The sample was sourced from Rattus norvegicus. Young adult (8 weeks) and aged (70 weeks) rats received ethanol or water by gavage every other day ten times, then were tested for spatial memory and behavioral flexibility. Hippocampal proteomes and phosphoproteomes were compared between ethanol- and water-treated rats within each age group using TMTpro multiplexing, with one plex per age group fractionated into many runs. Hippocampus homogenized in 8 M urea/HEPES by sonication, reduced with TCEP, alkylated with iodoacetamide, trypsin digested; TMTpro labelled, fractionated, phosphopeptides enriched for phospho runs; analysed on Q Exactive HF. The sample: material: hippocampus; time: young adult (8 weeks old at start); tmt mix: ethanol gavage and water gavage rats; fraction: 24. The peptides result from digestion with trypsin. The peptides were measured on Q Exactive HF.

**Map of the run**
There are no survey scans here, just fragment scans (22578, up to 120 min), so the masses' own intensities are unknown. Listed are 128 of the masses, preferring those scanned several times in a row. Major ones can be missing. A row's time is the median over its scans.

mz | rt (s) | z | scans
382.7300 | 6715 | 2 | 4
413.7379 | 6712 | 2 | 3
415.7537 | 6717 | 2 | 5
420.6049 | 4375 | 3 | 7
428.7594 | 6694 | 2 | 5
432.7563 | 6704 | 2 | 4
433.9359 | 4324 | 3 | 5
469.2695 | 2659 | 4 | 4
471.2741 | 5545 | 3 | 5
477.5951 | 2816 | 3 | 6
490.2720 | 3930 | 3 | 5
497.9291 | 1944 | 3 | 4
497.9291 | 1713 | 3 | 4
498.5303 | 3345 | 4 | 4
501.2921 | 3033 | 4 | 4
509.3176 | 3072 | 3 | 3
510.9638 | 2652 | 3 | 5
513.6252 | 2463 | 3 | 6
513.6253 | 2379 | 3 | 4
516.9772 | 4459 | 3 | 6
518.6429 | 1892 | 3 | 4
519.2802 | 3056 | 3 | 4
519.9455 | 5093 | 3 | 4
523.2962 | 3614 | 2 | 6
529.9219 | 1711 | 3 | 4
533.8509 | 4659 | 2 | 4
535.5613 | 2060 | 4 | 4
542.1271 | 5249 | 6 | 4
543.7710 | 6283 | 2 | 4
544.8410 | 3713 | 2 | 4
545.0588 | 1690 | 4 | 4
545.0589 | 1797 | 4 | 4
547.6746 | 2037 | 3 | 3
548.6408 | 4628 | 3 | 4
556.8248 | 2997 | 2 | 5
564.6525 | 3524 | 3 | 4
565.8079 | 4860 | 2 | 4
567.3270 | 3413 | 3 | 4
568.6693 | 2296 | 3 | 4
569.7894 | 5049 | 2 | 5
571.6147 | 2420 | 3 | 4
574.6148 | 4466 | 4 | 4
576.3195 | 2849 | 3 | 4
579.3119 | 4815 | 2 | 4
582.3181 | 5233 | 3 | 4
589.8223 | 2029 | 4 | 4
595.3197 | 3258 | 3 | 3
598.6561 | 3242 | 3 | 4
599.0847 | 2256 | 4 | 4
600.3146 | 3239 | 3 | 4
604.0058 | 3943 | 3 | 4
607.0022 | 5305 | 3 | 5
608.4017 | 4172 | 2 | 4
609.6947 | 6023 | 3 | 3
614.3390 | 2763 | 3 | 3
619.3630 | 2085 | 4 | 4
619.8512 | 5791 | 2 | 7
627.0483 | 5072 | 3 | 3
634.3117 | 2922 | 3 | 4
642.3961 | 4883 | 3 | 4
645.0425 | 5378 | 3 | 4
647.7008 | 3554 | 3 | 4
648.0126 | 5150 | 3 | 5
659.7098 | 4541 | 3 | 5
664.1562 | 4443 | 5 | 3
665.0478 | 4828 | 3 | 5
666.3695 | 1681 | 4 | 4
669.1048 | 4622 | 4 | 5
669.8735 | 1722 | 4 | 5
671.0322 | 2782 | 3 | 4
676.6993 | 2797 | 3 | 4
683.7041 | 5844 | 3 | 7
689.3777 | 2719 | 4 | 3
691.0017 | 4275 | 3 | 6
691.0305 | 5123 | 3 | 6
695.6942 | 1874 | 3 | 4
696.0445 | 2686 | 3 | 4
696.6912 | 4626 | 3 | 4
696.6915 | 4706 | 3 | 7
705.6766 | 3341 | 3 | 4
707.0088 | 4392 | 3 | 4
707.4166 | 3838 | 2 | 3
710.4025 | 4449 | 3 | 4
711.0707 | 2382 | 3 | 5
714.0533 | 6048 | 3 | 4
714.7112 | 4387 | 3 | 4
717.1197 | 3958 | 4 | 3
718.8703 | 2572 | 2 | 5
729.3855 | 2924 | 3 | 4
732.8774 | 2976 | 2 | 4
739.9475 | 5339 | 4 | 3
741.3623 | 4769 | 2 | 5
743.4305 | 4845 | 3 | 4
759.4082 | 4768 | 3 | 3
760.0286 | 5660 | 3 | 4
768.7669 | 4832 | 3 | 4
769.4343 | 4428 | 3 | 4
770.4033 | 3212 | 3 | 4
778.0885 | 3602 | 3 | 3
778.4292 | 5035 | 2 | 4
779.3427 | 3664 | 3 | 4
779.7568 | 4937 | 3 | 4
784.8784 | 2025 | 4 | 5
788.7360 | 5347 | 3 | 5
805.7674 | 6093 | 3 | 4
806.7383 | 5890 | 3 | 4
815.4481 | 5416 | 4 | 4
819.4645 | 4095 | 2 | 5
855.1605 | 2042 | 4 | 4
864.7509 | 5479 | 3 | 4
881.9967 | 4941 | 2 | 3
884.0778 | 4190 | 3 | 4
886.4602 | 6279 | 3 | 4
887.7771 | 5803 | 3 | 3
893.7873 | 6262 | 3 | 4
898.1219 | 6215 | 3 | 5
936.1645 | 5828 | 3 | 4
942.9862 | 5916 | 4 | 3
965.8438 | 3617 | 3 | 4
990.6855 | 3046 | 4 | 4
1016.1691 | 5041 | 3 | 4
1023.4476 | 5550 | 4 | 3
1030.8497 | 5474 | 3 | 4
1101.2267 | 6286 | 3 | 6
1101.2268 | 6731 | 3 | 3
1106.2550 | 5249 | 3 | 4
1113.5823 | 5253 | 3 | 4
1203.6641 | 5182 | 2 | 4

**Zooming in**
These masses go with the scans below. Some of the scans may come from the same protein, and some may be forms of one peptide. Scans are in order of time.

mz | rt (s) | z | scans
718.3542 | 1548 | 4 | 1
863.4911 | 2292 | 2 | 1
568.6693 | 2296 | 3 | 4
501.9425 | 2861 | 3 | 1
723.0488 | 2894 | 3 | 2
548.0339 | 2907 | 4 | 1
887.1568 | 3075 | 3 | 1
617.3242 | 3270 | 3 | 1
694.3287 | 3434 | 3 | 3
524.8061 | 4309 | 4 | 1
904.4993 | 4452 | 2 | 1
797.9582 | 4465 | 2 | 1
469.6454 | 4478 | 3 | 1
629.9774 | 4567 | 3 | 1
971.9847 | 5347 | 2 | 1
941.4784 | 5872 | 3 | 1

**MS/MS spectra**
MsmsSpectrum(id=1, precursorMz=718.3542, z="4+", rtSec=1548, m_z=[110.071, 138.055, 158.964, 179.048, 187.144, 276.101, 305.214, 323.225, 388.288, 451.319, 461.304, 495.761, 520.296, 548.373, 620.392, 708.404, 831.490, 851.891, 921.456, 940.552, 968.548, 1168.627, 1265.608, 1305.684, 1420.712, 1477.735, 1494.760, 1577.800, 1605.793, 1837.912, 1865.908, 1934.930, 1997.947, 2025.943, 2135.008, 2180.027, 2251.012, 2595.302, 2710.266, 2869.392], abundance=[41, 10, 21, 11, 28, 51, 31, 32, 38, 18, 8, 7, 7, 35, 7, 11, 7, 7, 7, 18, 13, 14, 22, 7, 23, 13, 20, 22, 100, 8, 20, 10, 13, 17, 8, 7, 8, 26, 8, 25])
Peak identities:
1605.793: b13
276.101: y2
110.071: Imm-H
305.214: tag ion
2595.302: b18
1420.712: b11
1577.800: a13
1265.608: y7
1865.908: b15
940.552: a7
2025.943: b16
1168.627: b9
1997.947: a16
1477.735: b12
968.548: b7
179.048: y1
708.404: y3
2251.012: y17
1837.912: a15
620.392: b3
1305.684: b10
520.296: b8^2+
851.891: y11^2+
831.490: b6
Sequence: [+304.2071]-TLTPGGHAEHDGQPYC[+57.0215]HK[+304.2071]PC[+57.0215]
Match confidence: confident
From: Cysteine-rich protein 2 (Crip2, P36201)

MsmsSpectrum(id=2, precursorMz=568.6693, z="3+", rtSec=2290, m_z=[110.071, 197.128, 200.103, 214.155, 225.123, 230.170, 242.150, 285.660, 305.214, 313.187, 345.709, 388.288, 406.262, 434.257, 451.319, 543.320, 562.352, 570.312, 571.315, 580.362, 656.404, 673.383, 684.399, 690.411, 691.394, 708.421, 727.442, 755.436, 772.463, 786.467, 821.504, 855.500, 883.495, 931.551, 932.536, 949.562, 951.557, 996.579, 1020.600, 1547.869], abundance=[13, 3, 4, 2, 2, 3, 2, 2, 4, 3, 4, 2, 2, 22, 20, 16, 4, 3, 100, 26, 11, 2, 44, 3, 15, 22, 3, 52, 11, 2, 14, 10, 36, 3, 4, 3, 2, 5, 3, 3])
Peak identities:
571.315: b2
755.436: b4
684.399: b3
883.495: b5
580.362: y2
434.257: b1
708.421: y3
451.319: y1
543.320: a2
691.394: y3-NH3
821.504: y4
110.071: Imm-H
656.404: a3
855.500: a5
996.579: b6
562.352: y2-H2O
932.536: y5-NH3
200.103: internal-AQ
345.709: y3-H2O^2+
305.214: tag ion
949.562: y5
727.442: a4
690.411: y3-H2O
1020.600: y6
931.551: y5-H2O
313.187: internal-LAQ
242.150: internal-QL
214.155: internal-QL-CO
406.262: a1
Sequence: [+304.2071]-EHLAQLQEK[+304.2071]
Match confidence: confident
From: Phytanoyl-CoA hydroxylase-interacting protein (Phyhip, Q568Z9)

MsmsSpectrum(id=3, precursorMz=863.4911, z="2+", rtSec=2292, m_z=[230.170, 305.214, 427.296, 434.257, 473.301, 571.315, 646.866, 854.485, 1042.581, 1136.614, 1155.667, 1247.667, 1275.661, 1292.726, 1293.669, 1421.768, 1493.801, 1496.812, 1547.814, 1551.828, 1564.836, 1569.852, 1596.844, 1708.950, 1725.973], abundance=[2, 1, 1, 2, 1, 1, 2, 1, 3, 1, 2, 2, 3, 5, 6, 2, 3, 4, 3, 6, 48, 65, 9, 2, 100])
Peak identities:
1725.973: precursor
1292.726: y8
1275.661: b8
1042.581: y6
434.257: b1
1155.667: y7
646.866: y8^2+
1247.667: a8
571.315: b2
854.485: precursor-H2O^2+
305.214: tag ion
Sequence: [+304.2071]-EHLAQLQEK[+304.2071] with a sodium ion in place of a proton (+21.982 Da); the site is not settled
Match confidence: tentative
From: Phytanoyl-CoA hydroxylase-interacting protein (Phyhip, Q568Z9), if the peptide is right

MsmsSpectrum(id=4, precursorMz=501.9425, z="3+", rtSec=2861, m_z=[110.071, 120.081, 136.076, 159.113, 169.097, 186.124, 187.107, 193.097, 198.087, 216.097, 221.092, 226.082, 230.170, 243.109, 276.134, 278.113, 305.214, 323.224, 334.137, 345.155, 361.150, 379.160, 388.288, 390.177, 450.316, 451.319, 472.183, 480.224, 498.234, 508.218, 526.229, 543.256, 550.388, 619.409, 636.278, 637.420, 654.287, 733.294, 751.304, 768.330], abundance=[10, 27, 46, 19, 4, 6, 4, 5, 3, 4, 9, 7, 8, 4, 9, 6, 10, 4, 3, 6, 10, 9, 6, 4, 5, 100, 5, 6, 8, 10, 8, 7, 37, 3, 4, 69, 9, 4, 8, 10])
Peak identities:
451.319: y1
637.420: y3
136.076: Imm-Y
550.388: y2
120.081: Imm-F
159.113: internal-VS-CO
508.218: b5-H2O
305.214: tag ion
361.150: b4-H2O
768.330: b7
654.287: b6
379.160: b4
221.092: b2
276.134: internal-FQ
751.304: b7-NH3
498.234: a5
526.229: b5
278.113: b3
193.097: a2
636.278: b6-H2O
243.109: internal-QN
390.177: internal-FQN
169.097: internal-VS-H2O
187.107: internal-VS
216.097: internal-GGT
198.087: internal-GGT-H2O
619.409: y3-H2O
Sequence: YGGTFQNVSVK[+304.2071]
Match confidence: confident
From: AP-2 complex subunit alpha-2 (Ap2a2, P18484)

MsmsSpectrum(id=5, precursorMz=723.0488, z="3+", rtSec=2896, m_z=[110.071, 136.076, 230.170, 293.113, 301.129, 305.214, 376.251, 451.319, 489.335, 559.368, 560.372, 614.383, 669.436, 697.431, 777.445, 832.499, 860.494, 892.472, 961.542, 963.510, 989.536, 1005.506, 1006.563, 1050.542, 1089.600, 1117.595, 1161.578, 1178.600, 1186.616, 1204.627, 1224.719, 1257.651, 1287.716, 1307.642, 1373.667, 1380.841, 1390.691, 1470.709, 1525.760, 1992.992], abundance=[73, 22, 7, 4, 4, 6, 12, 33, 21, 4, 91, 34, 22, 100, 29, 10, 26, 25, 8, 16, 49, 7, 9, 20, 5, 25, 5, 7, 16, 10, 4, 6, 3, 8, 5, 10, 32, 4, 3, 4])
Peak identities:
697.431: b4
560.372: b3
110.071: Imm-H
989.536: b6
614.383: y2
451.319: y1
1390.691: b10
777.445: y3
860.494: b5
1117.595: b7
892.472: y4
136.076: Imm-Y
669.436: a4
489.335: b2
1050.542: y6
963.510: y5
1186.616: b8-H2O
376.251: b1
1204.627: b8
832.499: a5
961.542: a6
1307.642: y8
1178.600: y7
1257.651: b9-H2O
305.214: tag ion
1161.578: y7-NH3
1373.667: b10-NH3
1089.600: a7
293.113: internal-YE
301.129: internal-HY
1470.709: y9
Sequence: [+304.2071]-AIAHYEQSADYYK[+304.2071]
Match confidence: confident
From: Alpha-soluble NSF attachment protein (Napa, P54921) (or a close relative)

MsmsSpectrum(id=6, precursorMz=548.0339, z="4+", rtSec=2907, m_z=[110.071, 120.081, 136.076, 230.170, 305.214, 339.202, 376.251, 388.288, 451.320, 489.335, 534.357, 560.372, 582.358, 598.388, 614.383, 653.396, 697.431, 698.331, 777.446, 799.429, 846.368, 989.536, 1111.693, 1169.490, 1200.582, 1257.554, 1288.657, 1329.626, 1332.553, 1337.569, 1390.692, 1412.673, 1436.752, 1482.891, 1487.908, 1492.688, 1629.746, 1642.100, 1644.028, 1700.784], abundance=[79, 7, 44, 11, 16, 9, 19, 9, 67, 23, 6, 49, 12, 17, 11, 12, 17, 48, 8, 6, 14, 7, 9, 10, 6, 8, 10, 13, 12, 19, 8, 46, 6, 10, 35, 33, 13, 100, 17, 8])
Compared with scan 5, this peptide measures about 21.98 Da heavier. Shared peaks include scan 5's b1, b2, b3, b4, b6, y1, y2 and y3. Shifted by that mass: scan 5's b10 to 1412.673, y7 to 1200.582, y8 to 1329.626, y9 to 1492.688.
Peak identities:
110.071: Imm-H
451.320: y1
560.372: b3
698.331: b10-NH3^2+
1412.673: b10
136.076: Imm-Y
1492.688: y9
489.335: b2
376.251: b1
697.431: b4
305.214: tag ion
1629.746: y10
1329.626: y8
614.383: y2
777.446: y3
1700.784: y11
989.536: b6
1200.582: y7
Sequence: [+304.2071]-AIAHYEQSADYYK[+304.2071] plus a sodium ion in place of a proton (+21.982 Da), site not determined
Match confidence: fairly confident
From: Alpha-soluble NSF attachment protein (Napa, P54921) (or a close relative)

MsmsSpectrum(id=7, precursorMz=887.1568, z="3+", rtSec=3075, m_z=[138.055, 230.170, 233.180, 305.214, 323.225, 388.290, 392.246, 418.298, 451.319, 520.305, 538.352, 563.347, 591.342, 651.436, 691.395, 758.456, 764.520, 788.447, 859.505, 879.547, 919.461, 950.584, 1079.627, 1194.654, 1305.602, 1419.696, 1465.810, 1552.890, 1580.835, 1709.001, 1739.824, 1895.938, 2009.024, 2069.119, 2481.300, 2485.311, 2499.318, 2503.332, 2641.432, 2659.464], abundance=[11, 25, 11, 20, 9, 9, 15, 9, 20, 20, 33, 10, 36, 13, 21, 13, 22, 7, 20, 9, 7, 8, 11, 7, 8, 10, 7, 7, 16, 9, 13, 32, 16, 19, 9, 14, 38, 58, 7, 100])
Peak identities:
2659.464: precursor
591.342: b3
538.352: y2
1895.938: b12
764.520: y4
451.319: y1
520.305: b2
305.214: tag ion
2069.119: y13
1580.835: b9
2009.024: b13
392.246: b1
651.436: y3
1079.627: y7
563.347: a3
879.547: y5
950.584: y6
1465.810: b8
919.461: b6
1194.654: y8
Sequence: [+304.2071]-SQAPC[+57.0215]ANK[+304.2071]DEADLISK[+304.2071]
Match confidence: confident
From: Transmembrane protein 209 (Tmem209, Q68FR5)

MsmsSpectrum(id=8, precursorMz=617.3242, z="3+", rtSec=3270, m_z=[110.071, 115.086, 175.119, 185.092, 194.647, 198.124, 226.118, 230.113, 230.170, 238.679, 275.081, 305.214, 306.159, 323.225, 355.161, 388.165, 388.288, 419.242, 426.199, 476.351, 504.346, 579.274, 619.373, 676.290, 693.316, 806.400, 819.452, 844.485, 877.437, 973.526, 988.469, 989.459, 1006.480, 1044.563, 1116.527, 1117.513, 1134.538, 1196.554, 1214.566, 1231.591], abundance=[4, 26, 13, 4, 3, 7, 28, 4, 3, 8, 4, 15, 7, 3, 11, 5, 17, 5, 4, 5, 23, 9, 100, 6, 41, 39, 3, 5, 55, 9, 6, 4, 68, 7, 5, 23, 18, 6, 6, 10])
Peak identities:
619.373: b3
1006.480: y8
877.437: y7
693.316: y5
806.400: y6
226.118: internal-PQ
1117.513: y9-NH3
504.346: b2
1134.538: y9
305.214: tag ion
175.119: y1
355.161: internal-PQE
1231.591: y10
579.274: y4
973.526: b6
1044.563: b7
198.124: internal-PQ-CO
306.159: y2
676.290: y5-NH3
1214.566: y10-NH3
988.469: y8-H2O
476.351: a2
1116.527: y9-H2O
419.242: y3
388.165: internal-INC[+57.0215]
844.485: b5
426.199: internal-PQEA
275.081: internal-NC[+57.0215]
989.459: y8-NH3
Sequence: K[+304.2071]ADPQEAINC[+57.0215]LMR
Match confidence: leaning
Not ruled out: [+304.2071]-KADPQEAINC[+57.0215]LMR, doubtful
The site of the modification is ambiguous.
From: Alpha-soluble NSF attachment protein (Napa, P54921)

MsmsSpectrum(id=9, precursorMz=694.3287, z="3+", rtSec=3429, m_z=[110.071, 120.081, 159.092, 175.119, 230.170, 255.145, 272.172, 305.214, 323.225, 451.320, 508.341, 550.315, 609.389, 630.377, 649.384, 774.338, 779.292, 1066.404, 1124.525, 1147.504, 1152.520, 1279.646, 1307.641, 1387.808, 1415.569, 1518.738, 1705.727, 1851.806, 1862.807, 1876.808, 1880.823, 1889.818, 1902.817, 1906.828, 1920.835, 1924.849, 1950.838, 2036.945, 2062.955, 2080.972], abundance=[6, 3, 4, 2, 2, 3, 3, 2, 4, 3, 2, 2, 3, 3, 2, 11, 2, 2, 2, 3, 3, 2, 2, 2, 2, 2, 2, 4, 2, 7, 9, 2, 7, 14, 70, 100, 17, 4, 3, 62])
Peak identities:
2080.972: precursor
774.338: y6
120.081: Imm-F
272.172: y2
255.145: y2-NH3
1279.646: a10
1705.727: y15
175.119: y1
1066.404: y9-NH3
1415.569: y12-NH3
1307.641: b10
649.384: b4
550.315: b3
1518.738: b12
305.214: tag ion
1889.818: b15-NH3
Sequence: [+304.2071]-ASSVTTFTGEPNMC[+57.0215]PR and a sodium ion in place of a proton (+21.982 Da), position not fixed by the fragments
Match confidence: tentative
From: Cysteine-rich protein 2 (Crip2, P36201), if the peptide is right

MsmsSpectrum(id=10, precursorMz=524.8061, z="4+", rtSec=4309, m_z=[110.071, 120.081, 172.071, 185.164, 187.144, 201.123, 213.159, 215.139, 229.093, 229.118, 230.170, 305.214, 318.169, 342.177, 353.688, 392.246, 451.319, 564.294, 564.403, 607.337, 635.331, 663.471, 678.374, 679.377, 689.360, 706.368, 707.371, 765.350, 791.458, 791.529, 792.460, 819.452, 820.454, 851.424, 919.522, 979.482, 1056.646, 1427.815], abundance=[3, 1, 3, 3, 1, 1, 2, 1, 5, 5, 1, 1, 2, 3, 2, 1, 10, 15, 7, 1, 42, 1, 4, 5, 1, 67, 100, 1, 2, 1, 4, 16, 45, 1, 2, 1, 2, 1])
Peak identities:
451.319: y1
564.403: y2
229.093: b3
110.071: Imm-H
342.177: b4
172.071: b2
1056.646: y6
305.214: tag ion
663.471: y3
791.529: y4
1427.815: y9
Sequence: NGGLITLEELHQQVLK[+304.2071]
Match confidence: fairly confident
From: Vacuolar-sorting protein SNF8 (Snf8, Q5RK19)

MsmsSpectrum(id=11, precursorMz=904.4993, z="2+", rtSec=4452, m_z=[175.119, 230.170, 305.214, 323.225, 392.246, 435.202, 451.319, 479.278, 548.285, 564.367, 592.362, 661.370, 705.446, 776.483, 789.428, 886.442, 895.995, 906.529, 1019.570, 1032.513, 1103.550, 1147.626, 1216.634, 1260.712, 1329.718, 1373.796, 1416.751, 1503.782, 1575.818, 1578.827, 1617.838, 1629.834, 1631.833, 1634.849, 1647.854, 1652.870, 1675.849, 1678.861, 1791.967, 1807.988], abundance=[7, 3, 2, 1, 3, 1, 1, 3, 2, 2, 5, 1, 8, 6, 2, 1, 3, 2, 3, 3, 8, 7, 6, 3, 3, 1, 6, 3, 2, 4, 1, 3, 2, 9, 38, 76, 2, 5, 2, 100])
Peak identities:
1807.988: precursor
1103.550: y9
705.446: b4
1147.626: b8
175.119: y1
776.483: b5
1216.634: y10
1416.751: y12
592.362: b3
392.246: b1
1260.712: b9
1329.718: y11
479.278: b2
1032.513: y8
1019.570: b7
548.285: y4
564.367: a3
305.214: tag ion
789.428: y6
1373.796: b10
435.202: y3
886.442: y7-NH3
661.370: y5
Sequence: [+304.2071]-SSLLAENQILMER
Match confidence: confident
From: Protein Hook homolog 3 (Hook3, A0A8I5ZWS4)

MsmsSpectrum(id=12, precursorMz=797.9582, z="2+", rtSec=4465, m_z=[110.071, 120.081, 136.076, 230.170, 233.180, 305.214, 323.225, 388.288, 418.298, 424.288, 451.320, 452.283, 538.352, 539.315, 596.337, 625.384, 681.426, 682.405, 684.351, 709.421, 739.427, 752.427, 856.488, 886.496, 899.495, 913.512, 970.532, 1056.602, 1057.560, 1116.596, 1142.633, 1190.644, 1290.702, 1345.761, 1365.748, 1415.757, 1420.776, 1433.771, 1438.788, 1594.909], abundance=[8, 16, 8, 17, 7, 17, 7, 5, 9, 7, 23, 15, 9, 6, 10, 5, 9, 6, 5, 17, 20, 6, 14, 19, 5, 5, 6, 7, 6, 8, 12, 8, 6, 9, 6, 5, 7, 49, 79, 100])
Peak identities:
1594.909: precursor
451.320: y1
739.427: y5
886.496: y6
305.214: tag ion
709.421: b4
120.081: Imm-F
452.283: b1
856.488: b5
596.337: b3
681.426: a4
538.352: y2
1056.602: y8
424.288: a1
539.315: b2
682.405: y4
1057.560: b8
970.532: b7
913.512: b6
625.384: y3
Sequence: [+304.2071]-FSGLFGGSSK[+304.2071]
Match confidence: confident
From: Alpha-soluble NSF attachment protein (Napa, P54921)

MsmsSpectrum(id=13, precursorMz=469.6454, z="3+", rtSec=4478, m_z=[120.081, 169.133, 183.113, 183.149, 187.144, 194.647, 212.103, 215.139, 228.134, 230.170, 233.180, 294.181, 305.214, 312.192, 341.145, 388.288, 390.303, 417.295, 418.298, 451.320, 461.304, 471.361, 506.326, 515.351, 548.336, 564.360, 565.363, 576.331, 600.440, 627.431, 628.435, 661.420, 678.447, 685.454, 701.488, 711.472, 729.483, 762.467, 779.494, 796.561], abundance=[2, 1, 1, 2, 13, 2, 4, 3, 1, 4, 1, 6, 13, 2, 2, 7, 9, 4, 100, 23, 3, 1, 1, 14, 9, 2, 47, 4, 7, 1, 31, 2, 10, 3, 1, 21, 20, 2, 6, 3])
Peak identities:
418.298: b1
565.363: y2
628.435: b3
451.320: y1
711.472: b4-H2O
729.483: b4
515.351: b2
305.214: tag ion
187.144: internal-IT-CO
678.447: y3
390.303: a1
548.336: y2-NH3
600.440: a3
779.494: y4
294.181: internal-PIT-H2O
215.139: internal-IT
661.420: y3-NH3
312.192: internal-PIT
762.467: y4-NH3
228.134: internal-LN
701.488: a4
Sequence: [+304.2071]-LPITLNK[+304.2071]
Match confidence: fairly confident
Not ruled out: [+304.2071]-IPLTINK[+304.2071], doubtful
Leucine and isoleucine cannot be told apart here.
From: AP-2 complex subunit alpha-2 (Ap2a2, P18484) (or a close relative)

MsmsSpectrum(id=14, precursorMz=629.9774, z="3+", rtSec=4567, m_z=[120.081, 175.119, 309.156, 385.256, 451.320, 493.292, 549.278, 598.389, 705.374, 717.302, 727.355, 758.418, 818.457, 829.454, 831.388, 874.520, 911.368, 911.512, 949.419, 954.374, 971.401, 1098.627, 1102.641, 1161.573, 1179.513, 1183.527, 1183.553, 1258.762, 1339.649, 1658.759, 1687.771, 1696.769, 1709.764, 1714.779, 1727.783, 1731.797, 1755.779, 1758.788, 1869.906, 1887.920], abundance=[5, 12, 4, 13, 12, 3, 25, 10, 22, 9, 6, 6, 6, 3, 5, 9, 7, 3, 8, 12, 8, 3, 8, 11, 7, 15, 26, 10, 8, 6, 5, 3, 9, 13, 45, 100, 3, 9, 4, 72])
Peak identities:
1887.920: precursor
549.278: y4
175.119: y1
1161.573: y10
1339.649: b10
949.419: y8
727.355: b4
493.292: b2
Sequence: [+304.2071]-TSPDLVPMGDWTSR + a sodium ion in place of a proton (+21.982 Da) (site open)
Match confidence: tentative
From: AP-2 complex subunit alpha-2 (Ap2a2, P18484), if the peptide is right

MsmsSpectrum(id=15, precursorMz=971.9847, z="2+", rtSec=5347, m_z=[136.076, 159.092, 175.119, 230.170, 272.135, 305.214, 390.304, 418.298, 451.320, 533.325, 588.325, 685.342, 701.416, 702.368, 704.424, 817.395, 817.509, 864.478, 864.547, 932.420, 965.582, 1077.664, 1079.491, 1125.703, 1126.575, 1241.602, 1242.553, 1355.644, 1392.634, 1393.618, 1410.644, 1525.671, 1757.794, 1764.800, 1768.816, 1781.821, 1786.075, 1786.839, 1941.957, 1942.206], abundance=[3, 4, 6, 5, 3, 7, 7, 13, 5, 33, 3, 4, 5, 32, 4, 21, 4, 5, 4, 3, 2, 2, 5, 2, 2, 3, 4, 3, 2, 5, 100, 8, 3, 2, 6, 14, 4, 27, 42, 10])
Peak identities:
1410.644: y11
533.325: b2
702.368: y5
817.395: y6
418.298: b1
1525.671: y12
390.304: a1
305.214: tag ion
175.119: y1
1393.618: y11-NH3
864.478: b5
701.416: b4
1079.491: y8
1242.553: y9
159.092: Imm-W
685.342: y5-NH3
1355.644: b9
1241.602: b8
932.420: y7
136.076: Imm-Y
588.325: y4
272.135: y2-NH3
1126.575: b7
1392.634: y11-H2O
Sequence: [+304.2071]-IDPAYFDDNWLNR
Match confidence: confident
From: Protein Hook homolog 3 (Hook3, A0A8I5ZWS4)

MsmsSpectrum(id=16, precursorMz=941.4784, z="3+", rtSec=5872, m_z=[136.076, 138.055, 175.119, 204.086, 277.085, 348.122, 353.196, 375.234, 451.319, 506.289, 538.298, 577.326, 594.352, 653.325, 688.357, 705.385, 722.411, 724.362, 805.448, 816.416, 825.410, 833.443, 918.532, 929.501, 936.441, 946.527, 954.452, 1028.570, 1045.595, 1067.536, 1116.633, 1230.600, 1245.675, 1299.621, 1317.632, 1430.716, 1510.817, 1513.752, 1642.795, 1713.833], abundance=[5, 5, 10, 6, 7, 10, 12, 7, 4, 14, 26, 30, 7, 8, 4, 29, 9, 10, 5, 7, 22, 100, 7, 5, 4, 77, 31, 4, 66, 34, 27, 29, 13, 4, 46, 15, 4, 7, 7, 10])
Peak identities:
833.443: b5
946.527: b6
1045.595: b7
1317.632: y11
1067.536: y9
954.452: y8
577.326: b3
705.385: b4
1230.600: y10
1116.633: b8
538.298: y4
825.410: y7
1430.716: y12
506.289: b2
1245.675: b9
1713.833: y15-CH4SO
724.362: y6
175.119: y1
348.122: internal-AEM[+15.9949]
653.325: y5
816.416: b5-NH3
375.234: y3
918.532: a6
1642.795: y14-CH4SO
277.085: internal-EM[+15.9949]
1513.752: y13-CH4SO
929.501: b6-NH3
136.076: Imm-Y
805.448: a5
936.441: y8-H2O
688.357: b4-NH3
1299.621: y11-H2O
1028.570: b7-NH3
Sequence: [+304.2071]-SNAQQIVAEM[+15.9949]LSYLETADYSIR
Match confidence: confident
From: AP-2 complex subunit alpha-2 (Ap2a2, P18484)

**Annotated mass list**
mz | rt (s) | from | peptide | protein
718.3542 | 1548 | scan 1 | [+304.2071]-TLTPGGHAEHDGQPYC[+57.0215]HK[+304.2071]PC[+57.0215] | Crip2
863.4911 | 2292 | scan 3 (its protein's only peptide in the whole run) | [+304.2071]-EHLAQLQEK[+304.2071] plus a sodium ion in place of a proton (+21.982 Da), site not determined (only a guess) | Phyhip, if the peptide is right (rests on one peptide)
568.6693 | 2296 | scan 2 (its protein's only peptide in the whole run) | [+304.2071]-EHLAQLQEK[+304.2071] | Phyhip (rests on one peptide)
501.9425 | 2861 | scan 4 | YGGTFQNVSVK[+304.2071] | Ap2a2
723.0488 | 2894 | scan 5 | [+304.2071]-AIAHYEQSADYYK[+304.2071] | Napa (or a close relative)
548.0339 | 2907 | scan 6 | [+304.2071]-AIAHYEQSADYYK[+304.2071] + a sodium ion in place of a proton (+21.982 Da) (site open) | Napa (or a close relative)
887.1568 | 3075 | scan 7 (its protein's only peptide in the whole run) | [+304.2071]-SQAPC[+57.0215]ANK[+304.2071]DEADLISK[+304.2071] | Tmem209 (rests on one peptide)
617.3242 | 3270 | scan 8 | K[+304.2071]ADPQEAINC[+57.0215]LMR (site uncertain) | Napa
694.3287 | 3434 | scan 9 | [+304.2071]-ASSVTTFTGEPNMC[+57.0215]PR with a sodium ion in place of a proton (+21.982 Da); the site is not settled (only a guess) | Crip2, if the peptide is right
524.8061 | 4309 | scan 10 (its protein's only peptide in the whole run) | NGGLITLEELHQQVLK[+304.2071] | Snf8 (rests on one peptide)
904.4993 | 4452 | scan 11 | [+304.2071]-SSLLAENQILMER | Hook3
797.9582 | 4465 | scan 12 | [+304.2071]-FSGLFGGSSK[+304.2071] | Napa
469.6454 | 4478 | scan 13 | [+304.2071]-LPITLNK[+304.2071] | Ap2a2 (or a close relative)
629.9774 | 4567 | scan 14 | [+304.2071]-TSPDLVPMGDWTSR and a sodium ion in place of a proton (+21.982 Da), position not fixed by the fragments (only a guess) | Ap2a2, if the peptide is right
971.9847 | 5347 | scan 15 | [+304.2071]-IDPAYFDDNWLNR | Hook3
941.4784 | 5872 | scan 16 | [+304.2071]-SNAQQIVAEM[+15.9949]LSYLETADYSIR | Ap2a2

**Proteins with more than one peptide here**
- Scans 4, 13 and 16: 3 peptides of AP-2 complex subunit alpha-2 (Ap2a2, P18484). These scans cover residues 399-420 and 807-824 of its 938 residues. 1 of the peptides could also come from a close relative. Scan 14 may belong here too.
- Scans 5, 6, 8 and 12: 3 peptides of Alpha-soluble NSF attachment protein (Napa, P54921). These scans cover residues 28-37, 94-106 and 141-153 of its 295 residues. 1 of the peptides could also come from a close relative.
- Scans 11 and 15: 2 peptides of Protein Hook homolog 3 (Hook3, A0A8I5ZWS4). These scans cover residues 48-60 and 214-226 of its 725 residues.